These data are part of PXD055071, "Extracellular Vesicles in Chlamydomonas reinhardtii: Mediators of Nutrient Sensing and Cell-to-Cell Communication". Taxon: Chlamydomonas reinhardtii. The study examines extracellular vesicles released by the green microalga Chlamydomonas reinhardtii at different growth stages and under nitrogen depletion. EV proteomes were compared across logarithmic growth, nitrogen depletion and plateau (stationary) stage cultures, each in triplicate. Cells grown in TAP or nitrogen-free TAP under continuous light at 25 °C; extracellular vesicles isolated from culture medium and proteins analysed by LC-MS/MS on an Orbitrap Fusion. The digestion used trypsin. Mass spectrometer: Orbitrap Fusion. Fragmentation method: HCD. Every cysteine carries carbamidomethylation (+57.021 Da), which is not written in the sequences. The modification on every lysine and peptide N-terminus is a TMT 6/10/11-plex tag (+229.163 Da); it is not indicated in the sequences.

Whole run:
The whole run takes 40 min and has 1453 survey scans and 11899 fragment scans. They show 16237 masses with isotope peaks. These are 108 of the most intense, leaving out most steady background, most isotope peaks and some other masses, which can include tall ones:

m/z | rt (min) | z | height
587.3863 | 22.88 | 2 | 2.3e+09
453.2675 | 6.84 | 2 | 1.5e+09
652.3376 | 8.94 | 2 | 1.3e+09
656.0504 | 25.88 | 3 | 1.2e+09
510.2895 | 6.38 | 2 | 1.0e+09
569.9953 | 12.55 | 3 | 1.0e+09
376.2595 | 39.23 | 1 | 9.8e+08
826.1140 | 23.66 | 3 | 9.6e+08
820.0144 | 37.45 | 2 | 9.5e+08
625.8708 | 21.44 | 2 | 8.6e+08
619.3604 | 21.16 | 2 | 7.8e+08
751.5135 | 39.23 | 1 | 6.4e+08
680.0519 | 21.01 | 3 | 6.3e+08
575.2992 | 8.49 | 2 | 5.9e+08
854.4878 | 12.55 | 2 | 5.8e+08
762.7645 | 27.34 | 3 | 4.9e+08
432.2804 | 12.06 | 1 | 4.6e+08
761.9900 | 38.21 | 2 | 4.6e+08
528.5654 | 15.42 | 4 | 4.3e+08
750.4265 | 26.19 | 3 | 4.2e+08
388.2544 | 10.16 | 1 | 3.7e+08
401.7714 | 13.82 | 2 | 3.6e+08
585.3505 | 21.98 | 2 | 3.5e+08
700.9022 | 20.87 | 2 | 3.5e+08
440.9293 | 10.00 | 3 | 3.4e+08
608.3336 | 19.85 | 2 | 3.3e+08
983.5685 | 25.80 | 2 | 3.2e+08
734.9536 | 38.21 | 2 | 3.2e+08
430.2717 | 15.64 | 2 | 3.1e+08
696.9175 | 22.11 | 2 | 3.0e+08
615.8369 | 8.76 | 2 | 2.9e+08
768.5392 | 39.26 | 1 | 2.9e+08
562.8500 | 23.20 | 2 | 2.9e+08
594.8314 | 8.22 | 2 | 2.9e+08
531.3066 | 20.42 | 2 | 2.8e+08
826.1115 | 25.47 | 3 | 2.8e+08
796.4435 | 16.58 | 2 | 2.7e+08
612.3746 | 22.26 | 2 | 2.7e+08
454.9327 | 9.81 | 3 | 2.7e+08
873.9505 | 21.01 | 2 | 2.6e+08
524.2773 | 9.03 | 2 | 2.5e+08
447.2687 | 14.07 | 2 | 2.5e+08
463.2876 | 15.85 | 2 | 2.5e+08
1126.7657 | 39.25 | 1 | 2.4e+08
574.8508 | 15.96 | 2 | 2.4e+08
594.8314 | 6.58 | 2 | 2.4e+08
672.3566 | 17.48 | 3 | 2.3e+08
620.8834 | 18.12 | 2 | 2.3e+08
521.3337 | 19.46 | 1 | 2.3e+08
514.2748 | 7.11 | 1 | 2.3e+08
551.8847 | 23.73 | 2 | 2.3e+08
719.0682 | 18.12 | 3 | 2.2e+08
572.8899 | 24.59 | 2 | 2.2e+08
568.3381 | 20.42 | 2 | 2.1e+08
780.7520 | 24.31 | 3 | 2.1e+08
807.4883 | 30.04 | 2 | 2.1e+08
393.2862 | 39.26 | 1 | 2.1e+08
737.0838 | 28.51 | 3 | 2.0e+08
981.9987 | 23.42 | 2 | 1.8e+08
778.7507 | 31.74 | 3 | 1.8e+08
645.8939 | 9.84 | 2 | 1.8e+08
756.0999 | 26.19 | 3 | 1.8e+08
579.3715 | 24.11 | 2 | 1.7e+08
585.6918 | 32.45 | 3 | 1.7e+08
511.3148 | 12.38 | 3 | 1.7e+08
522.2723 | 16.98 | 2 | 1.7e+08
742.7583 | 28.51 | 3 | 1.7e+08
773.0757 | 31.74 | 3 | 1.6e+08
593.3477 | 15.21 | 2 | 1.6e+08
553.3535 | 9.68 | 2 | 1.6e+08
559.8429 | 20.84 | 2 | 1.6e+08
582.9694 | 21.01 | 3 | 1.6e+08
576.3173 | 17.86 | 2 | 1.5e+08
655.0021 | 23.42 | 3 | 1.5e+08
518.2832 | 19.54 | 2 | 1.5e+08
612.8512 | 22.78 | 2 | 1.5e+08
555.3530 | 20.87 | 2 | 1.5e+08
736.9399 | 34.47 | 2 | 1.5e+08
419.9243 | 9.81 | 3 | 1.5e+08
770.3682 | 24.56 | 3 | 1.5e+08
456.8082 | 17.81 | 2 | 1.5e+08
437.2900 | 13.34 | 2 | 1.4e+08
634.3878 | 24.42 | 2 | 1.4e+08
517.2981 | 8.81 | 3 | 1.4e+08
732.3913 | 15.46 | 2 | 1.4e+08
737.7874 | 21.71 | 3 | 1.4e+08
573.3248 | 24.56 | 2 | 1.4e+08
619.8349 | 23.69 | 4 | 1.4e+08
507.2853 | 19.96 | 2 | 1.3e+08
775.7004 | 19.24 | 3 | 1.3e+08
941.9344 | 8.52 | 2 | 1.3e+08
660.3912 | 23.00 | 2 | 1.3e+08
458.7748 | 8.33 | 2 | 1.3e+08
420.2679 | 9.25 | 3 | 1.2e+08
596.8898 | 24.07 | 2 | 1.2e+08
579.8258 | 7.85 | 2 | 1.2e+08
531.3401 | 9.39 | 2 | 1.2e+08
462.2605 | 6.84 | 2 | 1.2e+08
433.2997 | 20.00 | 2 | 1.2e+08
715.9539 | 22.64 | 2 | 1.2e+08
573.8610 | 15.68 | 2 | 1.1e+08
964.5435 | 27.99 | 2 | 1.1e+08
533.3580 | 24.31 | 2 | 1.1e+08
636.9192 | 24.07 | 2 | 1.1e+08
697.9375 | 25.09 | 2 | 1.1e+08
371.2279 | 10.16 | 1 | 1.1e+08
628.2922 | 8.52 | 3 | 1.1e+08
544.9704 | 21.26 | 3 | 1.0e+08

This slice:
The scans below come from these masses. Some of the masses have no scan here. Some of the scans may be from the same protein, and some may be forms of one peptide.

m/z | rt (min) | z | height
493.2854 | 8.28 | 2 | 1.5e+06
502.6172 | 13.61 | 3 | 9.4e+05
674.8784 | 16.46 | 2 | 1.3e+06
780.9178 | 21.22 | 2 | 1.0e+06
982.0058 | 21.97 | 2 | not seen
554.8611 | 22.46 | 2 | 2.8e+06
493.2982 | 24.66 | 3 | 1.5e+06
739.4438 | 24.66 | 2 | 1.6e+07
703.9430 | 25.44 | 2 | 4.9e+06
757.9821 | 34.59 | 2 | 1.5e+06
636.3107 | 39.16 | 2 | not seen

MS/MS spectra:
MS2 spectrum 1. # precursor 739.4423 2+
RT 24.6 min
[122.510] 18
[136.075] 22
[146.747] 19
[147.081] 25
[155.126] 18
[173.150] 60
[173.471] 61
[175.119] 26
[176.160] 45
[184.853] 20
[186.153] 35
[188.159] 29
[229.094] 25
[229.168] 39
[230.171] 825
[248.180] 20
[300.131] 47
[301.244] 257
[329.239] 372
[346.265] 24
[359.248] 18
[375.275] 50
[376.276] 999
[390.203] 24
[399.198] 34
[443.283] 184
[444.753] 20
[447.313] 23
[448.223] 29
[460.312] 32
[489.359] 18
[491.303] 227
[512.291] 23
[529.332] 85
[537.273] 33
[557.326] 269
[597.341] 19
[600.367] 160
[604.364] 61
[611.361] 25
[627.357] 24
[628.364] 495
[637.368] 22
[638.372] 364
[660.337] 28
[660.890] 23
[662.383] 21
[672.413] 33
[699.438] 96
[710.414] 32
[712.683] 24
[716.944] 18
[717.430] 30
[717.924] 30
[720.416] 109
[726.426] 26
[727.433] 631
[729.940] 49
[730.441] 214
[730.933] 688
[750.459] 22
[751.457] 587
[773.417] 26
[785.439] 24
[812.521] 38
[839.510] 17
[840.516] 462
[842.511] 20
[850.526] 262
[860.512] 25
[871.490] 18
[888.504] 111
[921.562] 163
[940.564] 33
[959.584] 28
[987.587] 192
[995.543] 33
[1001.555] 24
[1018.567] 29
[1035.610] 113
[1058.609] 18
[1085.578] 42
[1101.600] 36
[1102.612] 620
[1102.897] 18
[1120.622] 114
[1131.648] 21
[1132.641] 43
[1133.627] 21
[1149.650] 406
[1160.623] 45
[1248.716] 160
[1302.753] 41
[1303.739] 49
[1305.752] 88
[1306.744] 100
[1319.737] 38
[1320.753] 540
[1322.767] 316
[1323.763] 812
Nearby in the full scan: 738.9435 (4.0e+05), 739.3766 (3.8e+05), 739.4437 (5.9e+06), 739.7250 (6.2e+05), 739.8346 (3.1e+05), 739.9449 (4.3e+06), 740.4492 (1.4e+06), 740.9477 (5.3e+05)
Fragment assignments: 376.276 -> y1 +K | 491.303 -> y2 +D | 638.372 -> y3 +F | 751.457 -> y4 +L | 850.526 -> y5 +V | 921.562 -> y6 +A | 1035.610 -> y7 +N | 1149.650 -> y8 +N | 329.239 -> b1 +V | 443.283 -> b2 +N | 557.326 -> b3 +N | 628.364 -> b4 +A | 727.433 -> b5 +V | 840.516 -> b6 +L | 987.587 -> b7 +F | 1102.612 -> b8 +D | 359.248 -> y1-NH3 | 1131.648 -> y8-H2O | 1085.578 -> b8-NH3 | 301.244 -> a1 | 529.332 -> a3 | 600.367 -> a4 | 699.438 -> a5 | 812.521 -> a6 | 959.584 -> a7 | 730.441 -> parent-H2O++ | 730.933 -> parent-NH3++ | 229.094 -> int NN | 300.131 -> int NNA | 399.198 -> int NNAV | 230.171 -> intact tag
Possible sequences: {"VNNAVLFDK": 0.99}
Protein: 40S ribosomal protein S25 (CHLRE_08g382500v5, A8IZ36)

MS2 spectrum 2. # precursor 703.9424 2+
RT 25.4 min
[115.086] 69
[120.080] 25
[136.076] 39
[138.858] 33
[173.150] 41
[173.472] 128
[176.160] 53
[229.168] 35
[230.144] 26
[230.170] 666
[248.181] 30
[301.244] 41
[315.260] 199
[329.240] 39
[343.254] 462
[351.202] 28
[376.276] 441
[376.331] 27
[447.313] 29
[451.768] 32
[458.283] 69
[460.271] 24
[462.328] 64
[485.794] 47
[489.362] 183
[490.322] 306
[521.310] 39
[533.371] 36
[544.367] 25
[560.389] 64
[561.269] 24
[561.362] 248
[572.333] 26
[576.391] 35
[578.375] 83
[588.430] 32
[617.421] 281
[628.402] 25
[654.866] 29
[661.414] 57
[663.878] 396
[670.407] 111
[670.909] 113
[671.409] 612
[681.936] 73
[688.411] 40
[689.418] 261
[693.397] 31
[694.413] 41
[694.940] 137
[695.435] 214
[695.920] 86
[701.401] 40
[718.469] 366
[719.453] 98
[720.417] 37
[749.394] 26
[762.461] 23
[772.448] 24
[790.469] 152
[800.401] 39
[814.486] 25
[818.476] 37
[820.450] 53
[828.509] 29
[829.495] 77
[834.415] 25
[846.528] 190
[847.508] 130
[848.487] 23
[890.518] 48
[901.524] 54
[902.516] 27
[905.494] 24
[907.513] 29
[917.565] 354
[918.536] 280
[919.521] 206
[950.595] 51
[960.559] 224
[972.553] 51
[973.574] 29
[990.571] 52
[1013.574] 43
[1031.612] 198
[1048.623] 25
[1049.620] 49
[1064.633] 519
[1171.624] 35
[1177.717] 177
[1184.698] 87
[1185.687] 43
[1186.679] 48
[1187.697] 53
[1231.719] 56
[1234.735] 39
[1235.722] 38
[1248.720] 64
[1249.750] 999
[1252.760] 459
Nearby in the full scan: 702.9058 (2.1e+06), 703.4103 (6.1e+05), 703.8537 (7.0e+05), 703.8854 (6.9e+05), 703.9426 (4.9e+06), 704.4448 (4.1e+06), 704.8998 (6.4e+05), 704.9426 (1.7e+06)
Fragment assignments: 376.276 -> y1 +K | 489.362 -> y2 +L | 617.421 -> y4 +GA | 718.469 -> y5 +T | 846.528 -> y6 +Q | 917.565 -> y7 +A | 1064.633 -> y8 +F | 343.254 -> b1 +L | 490.322 -> b2 +F | 561.362 -> b3 +A | 689.418 -> b4 +Q | 790.469 -> b5 +T | 918.536 -> b7 +GA | 1031.612 -> b8 +L | 828.509 -> y6-H2O | 829.495 -> y6-NH3 | 671.409 -> b4-H2O | 315.260 -> a1 | 462.328 -> a2 | 533.371 -> a3 | 694.940 -> parent-H2O++ | 695.435 -> parent-NH3++ | 120.080 -> F immonium | 230.170 -> intact tag
Possible sequences: {"LFAQTGALK": 0.99}
Protein: ATP synthase subunit alpha (atpA, Q96550)

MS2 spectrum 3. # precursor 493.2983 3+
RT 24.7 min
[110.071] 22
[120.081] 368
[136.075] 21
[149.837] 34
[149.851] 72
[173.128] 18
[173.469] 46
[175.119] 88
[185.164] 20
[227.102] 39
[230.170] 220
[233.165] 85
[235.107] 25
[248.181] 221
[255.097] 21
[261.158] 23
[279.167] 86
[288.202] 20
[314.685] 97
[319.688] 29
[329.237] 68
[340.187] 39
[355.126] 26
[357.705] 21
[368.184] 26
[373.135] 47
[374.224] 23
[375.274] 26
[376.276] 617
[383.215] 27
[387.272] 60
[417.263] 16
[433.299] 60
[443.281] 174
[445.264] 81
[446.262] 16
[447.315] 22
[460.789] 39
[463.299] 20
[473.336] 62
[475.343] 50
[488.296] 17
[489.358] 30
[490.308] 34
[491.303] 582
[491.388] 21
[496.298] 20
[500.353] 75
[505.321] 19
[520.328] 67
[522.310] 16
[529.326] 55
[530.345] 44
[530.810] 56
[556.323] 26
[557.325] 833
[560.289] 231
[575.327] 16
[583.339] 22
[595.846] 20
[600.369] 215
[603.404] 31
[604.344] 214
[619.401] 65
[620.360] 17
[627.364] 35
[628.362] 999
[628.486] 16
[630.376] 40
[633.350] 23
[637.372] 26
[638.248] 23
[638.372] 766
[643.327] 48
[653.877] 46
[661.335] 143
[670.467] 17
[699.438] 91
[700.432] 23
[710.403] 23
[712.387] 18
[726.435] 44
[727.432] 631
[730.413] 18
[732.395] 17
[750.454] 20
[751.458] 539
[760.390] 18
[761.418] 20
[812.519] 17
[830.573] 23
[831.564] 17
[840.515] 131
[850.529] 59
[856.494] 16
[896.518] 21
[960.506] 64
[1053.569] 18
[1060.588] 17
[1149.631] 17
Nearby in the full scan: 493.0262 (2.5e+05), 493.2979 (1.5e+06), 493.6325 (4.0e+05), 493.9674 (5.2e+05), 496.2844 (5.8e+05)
Same neutral mass as scan 1, at another charge and at about the same time. The peaks in common include that scan's b4, b5, b6, y1, y2, y3, y4 and y5.
Fragment assignments: 376.276 -> y1 +K | 491.303 -> y2 +D | 638.372 -> y3 +F | 319.688 -> y3++ | 751.458 -> y4 +L | 850.529 -> y5 +V | 575.327 -> y8++ +NNA | 329.237 -> b1 +V | 443.281 -> b2 +N | 557.325 -> b3 +N | 628.362 -> b4 +A | 727.432 -> b5 +V | 840.515 -> b6 +L | 620.360 -> y3-H2O | 710.403 -> b5-NH3 | 529.326 -> a3 | 600.369 -> a4 | 699.438 -> a5 | 812.519 -> a6 | 233.165 -> int LF-CO | 261.158 -> int LF | 120.081 -> F immonium | 230.170 -> intact tag
Possible sequences: {"VNNAVLFDK": 0.99}
Protein: 40S ribosomal protein S25 (CHLRE_08g382500v5, A8IZ36)

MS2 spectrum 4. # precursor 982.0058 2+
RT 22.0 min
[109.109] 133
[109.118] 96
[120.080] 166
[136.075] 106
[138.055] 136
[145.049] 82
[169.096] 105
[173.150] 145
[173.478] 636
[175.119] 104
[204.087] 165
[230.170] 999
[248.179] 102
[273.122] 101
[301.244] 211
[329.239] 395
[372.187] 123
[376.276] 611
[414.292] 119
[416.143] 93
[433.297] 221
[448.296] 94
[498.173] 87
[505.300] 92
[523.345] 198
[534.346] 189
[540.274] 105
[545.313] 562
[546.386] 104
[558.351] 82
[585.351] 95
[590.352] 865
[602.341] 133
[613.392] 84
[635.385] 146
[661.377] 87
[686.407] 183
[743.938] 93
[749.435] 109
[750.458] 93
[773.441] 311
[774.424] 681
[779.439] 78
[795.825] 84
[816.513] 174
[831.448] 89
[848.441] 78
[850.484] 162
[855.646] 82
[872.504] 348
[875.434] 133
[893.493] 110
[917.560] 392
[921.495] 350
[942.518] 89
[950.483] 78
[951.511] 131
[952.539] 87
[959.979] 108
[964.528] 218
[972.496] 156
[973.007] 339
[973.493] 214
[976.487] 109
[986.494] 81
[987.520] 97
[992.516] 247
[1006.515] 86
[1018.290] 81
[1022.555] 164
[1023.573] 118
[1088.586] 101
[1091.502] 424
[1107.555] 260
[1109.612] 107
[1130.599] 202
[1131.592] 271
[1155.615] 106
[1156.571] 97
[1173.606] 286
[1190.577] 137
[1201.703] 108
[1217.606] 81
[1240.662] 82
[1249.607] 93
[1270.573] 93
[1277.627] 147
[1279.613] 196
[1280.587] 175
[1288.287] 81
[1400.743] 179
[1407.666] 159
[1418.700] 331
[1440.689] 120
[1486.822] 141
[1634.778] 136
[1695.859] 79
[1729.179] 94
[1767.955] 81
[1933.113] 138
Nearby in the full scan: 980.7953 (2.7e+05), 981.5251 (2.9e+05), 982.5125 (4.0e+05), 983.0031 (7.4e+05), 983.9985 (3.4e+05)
Fragment assignments: 376.276 -> y1 +K | 523.345 -> y2 +F | 686.407 -> y3 +Y | 773.441 -> y4 +S | 872.504 -> y5 +V | 1088.586 -> y7 +TD | 1418.700 -> y11 | 1634.778 -> y13 +TD | 329.239 -> b1 +V | 545.313 -> b3 +TD | 602.341 -> b4 +G | 875.434 -> b7 +SGE | 976.487 -> b8 +T | 1091.502 -> b9 +D | 1190.577 -> b10 +V | 1277.627 -> b11 +S | 1440.689 -> b12 +Y | 301.244 -> a1 | 1249.607 -> a11 | 973.007 -> parent-H2O++ | 973.493 -> parent-NH3++ | 120.080 -> F immonium | 136.075 -> Y immonium | 230.170 -> intact tag
Possible sequences: {"VTDGSGETDVSYFK": 0.99}
Protein: Uncharacterized protein (CHLRE_10g452450v5, A0A2K3DB95)

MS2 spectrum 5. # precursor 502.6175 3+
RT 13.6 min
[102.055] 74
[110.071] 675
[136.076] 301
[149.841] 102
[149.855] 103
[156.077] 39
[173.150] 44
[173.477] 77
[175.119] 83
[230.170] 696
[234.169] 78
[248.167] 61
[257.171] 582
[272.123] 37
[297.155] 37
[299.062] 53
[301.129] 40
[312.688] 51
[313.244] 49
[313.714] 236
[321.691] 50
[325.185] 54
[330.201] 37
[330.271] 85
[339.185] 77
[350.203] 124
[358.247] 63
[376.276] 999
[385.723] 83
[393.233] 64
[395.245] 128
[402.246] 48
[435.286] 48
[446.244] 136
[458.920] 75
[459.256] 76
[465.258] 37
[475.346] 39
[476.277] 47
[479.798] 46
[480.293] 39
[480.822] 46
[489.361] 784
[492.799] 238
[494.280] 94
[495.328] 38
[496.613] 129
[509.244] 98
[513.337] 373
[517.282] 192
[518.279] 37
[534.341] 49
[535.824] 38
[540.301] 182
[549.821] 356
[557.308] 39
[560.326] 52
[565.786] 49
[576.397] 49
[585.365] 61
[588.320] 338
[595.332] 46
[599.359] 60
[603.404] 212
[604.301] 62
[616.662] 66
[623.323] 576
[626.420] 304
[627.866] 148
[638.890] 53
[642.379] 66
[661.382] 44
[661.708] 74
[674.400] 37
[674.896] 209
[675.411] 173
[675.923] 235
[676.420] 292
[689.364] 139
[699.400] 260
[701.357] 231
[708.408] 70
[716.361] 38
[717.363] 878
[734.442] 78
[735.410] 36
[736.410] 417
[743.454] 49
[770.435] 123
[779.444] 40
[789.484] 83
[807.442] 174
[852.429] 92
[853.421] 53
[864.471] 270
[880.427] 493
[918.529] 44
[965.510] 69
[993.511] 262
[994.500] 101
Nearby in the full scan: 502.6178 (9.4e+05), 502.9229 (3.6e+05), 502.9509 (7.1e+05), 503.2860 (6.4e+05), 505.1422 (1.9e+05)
Fragment assignments: 376.276 -> y1 +K | 513.337 -> y2 +H | 257.171 -> y2++ | 642.379 -> y3 +E | 321.691 -> y3++ | 699.400 -> y4 +G | 350.203 -> y4++ | 770.435 -> y5 +A | 385.723 -> y5++ | 557.308 -> y8++ +TEL | 393.233 -> b1 +Y | 494.280 -> b2 +T | 623.323 -> b3 +E | 736.410 -> b4 +L | 807.442 -> b5 +A | 864.471 -> b6 +G | 993.511 -> b7 +E | 565.786 -> b8++ +H | 495.328 -> y2-H2O | 312.688 -> y3-H2O++ | 476.277 -> b2-H2O | 595.332 -> a3 | 708.408 -> a4 | 965.510 -> a7 | 496.613 -> parent-H2O+++ | 102.055 -> E immonium | 110.071 -> H immonium | 136.076 -> Y immonium | 230.170 -> intact tag
Possible sequences: {"YTELAGEHK": 0.99}
Protein: Uncharacterized protein (CHLRE_12g516450v5, A8JHY4)

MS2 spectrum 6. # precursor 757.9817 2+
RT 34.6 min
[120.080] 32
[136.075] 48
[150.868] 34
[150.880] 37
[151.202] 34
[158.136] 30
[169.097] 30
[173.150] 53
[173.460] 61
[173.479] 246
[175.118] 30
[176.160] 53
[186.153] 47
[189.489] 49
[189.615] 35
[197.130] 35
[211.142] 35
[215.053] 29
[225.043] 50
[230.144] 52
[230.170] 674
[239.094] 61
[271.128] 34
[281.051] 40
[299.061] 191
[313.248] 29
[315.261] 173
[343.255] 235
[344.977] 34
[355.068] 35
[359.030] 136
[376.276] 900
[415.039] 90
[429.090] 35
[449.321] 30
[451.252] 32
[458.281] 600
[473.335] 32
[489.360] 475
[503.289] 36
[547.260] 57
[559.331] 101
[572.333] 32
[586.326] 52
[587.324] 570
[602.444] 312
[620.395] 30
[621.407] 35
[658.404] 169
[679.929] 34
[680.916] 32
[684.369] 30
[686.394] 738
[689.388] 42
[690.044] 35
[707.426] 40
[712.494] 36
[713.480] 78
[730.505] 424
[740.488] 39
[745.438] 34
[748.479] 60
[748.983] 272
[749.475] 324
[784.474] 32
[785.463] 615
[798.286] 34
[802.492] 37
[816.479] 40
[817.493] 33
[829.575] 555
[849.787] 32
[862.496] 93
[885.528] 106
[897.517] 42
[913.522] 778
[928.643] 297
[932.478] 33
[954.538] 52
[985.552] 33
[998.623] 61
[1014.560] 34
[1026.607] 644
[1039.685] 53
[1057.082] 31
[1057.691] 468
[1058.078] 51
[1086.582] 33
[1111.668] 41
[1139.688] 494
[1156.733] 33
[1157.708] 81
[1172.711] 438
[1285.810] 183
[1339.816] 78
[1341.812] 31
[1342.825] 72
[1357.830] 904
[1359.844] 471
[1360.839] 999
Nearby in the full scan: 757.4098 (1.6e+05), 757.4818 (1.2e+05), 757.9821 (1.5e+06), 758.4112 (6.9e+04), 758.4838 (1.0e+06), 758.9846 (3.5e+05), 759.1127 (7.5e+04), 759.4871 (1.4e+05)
Fragment assignments: 376.276 -> y1 +K | 489.360 -> y2 +I | 602.444 -> y3 +L | 730.505 -> y4 +Q | 829.575 -> y5 +V | 928.643 -> y6 +V | 1057.691 -> y7 +E | 1172.711 -> y8 +D | 343.255 -> b1 +L | 458.281 -> b2 +D | 587.324 -> b3 +E | 686.394 -> b4 +V | 785.463 -> b5 +V | 913.522 -> b6 +Q | 1026.607 -> b7 +L | 1139.688 -> b8 +I | 712.494 -> y4-H2O | 713.480 -> y4-NH3 | 315.261 -> a1 | 559.331 -> a3 | 658.404 -> a4 | 885.528 -> a6 | 748.983 -> parent-H2O++ | 749.475 -> parent-NH3++ | 230.170 -> intact tag
Possible sequences: {"LDEVVQLIK": 0.99}
Protein: Threonylcarbamoyl-AMP synthase (CHLRE_01g015950v5, A8HPK7)

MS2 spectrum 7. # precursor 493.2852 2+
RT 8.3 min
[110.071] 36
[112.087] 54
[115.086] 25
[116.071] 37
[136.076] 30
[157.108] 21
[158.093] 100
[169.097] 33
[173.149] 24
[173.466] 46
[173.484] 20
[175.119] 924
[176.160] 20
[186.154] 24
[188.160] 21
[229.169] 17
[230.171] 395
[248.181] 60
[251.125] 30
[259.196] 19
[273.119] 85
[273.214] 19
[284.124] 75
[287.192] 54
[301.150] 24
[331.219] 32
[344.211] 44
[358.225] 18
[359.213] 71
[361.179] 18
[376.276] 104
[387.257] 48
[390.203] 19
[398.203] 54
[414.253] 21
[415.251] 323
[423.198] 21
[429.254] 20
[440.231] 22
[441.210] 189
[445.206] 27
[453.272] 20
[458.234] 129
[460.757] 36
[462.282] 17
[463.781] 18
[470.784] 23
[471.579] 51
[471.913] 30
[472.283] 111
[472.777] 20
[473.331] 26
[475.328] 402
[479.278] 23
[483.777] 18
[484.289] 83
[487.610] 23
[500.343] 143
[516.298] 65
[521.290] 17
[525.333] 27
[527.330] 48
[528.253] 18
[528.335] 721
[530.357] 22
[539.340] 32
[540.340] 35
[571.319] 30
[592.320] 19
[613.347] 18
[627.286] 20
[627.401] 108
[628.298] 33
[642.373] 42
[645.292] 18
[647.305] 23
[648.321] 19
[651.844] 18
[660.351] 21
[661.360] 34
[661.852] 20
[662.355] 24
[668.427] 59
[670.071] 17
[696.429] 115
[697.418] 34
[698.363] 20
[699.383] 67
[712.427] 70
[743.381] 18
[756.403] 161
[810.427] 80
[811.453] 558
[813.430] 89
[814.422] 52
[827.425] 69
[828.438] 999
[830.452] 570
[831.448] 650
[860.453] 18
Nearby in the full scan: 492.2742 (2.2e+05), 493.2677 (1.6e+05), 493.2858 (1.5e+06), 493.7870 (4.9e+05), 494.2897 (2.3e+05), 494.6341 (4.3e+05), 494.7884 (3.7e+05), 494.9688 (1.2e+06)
Fragment assignments: 175.119 -> y1 +R | 361.179 -> y3 +AD | 458.234 -> y4 +P | 571.319 -> y5 +L | 699.383 -> y7 +GA | 287.192 -> b1 +G | 344.211 -> b2 +G | 415.251 -> b3 +A | 528.335 -> b4 +L | 696.429 -> b6 +PA | 811.453 -> b7 +D | 157.108 -> y1-H2O | 158.093 -> y1-NH3 | 273.119 -> y2-NH3 | 440.231 -> y4-H2O | 441.210 -> y4-NH3 | 259.196 -> a1 | 387.257 -> a3 | 500.343 -> a4 | 668.427 -> a6 | 284.124 -> int PAD | 112.087 -> R-NH3 immonium | 230.171 -> intact tag
Possible sequences: {"GGALPADR": 0.95}
Protein: Uncharacterized protein (CHLRE_10g452450v5, A0A2K3DB95)

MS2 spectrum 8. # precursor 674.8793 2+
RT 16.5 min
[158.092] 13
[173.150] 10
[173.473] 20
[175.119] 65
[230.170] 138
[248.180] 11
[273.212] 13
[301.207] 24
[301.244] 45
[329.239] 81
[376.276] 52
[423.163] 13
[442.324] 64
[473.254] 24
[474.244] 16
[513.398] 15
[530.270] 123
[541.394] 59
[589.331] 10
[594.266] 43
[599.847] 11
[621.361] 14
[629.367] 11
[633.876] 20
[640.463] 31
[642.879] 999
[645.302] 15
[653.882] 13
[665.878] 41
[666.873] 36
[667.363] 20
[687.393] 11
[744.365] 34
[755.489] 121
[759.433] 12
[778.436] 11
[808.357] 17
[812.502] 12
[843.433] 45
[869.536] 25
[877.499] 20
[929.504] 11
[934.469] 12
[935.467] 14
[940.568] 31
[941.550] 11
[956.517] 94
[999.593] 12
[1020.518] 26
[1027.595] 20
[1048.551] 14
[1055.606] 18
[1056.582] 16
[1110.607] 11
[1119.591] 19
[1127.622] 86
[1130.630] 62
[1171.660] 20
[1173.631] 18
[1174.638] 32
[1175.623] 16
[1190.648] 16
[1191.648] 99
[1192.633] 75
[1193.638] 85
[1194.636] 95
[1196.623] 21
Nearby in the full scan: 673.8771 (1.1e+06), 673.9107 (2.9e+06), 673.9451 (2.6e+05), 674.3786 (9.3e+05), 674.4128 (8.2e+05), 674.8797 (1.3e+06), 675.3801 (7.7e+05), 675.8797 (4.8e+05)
Fragment assignments: 175.119 -> y1 +R | 594.266 -> y6 | 808.357 -> y8 +VD | 1020.518 -> y10 +LV | 329.239 -> b1 +V | 442.324 -> b2 +L | 541.394 -> b3 +V | 640.463 -> b4 +V | 755.489 -> b5 +D | 812.502 -> b6 +G | 869.536 -> b7 +G | 940.568 -> b8 +A | 1027.595 -> b9 +S | 1174.638 -> b10 +M[+15.9949] | 158.092 -> y1-NH3 | 530.270 -> y6-CH4SO | 744.365 -> y8-CH4SO | 843.433 -> y9-CH4SO | 956.517 -> y10-CH4SO | 301.244 -> a1 | 513.398 -> a3 | 642.879 -> parent-CH4SO++ | 665.878 -> parent-H2O++ | 230.170 -> intact tag
Possible sequences: {"VLVVDGGASM[+15.9949]R": 0.99}
Protein: 4-hydroxy-4-methyl-2-oxoglutarate aldolase (CHLRE_13g578150v5, A0A2K3D0A3)

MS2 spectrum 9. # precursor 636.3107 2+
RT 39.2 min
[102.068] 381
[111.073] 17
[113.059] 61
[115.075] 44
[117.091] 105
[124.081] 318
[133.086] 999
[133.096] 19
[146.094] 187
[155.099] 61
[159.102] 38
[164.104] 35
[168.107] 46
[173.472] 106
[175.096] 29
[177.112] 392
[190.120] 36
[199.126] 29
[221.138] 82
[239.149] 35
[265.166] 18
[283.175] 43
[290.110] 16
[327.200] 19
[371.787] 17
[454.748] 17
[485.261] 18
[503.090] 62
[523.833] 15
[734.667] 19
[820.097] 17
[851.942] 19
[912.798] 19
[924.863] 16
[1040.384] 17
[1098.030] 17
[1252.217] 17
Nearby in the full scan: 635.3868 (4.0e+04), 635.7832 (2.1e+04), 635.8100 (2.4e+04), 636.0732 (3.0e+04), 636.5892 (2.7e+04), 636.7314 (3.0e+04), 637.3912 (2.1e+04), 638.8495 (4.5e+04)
Fragment assignments: no ion series assigned
Possible sequences: no confident match

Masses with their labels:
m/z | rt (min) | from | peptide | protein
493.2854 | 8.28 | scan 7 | GGALPADR | Uncharacterized protein (A0A2K3DB95)
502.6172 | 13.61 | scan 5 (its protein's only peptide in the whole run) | YTELAGEHK | Uncharacterized protein (A8JHY4) (rests on one peptide)
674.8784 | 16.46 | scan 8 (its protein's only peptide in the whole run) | VLVVDGGASM[+15.9949]R | 4-hydroxy-4-methyl-2-oxoglutarate aldolase (A0A2K3D0A3) (rests on one peptide)
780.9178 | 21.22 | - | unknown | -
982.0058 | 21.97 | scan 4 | VTDGSGETDVSYFK | Uncharacterized protein (A0A2K3DB95)
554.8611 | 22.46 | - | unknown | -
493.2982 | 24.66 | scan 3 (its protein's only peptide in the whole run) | VNNAVLFDK | 40S ribosomal protein S25 (A8IZ36) (rests on one peptide)
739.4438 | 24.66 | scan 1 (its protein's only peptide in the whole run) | VNNAVLFDK | 40S ribosomal protein S25 (A8IZ36) (rests on one peptide)
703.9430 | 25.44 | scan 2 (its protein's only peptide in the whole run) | LFAQTGALK | atpA (rests on one peptide)
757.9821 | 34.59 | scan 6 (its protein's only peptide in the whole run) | LDEVVQLIK | Threonylcarbamoyl-AMP synthase (A8HPK7) (rests on one peptide)
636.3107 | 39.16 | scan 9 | unknown | -

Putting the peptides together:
- Scans 4 and 7: 2 peptides of Uncharacterized protein (CHLRE_10g452450v5, A0A2K3DB95). These scans cover residues 307-314 and 899-912 of its 1046 residues.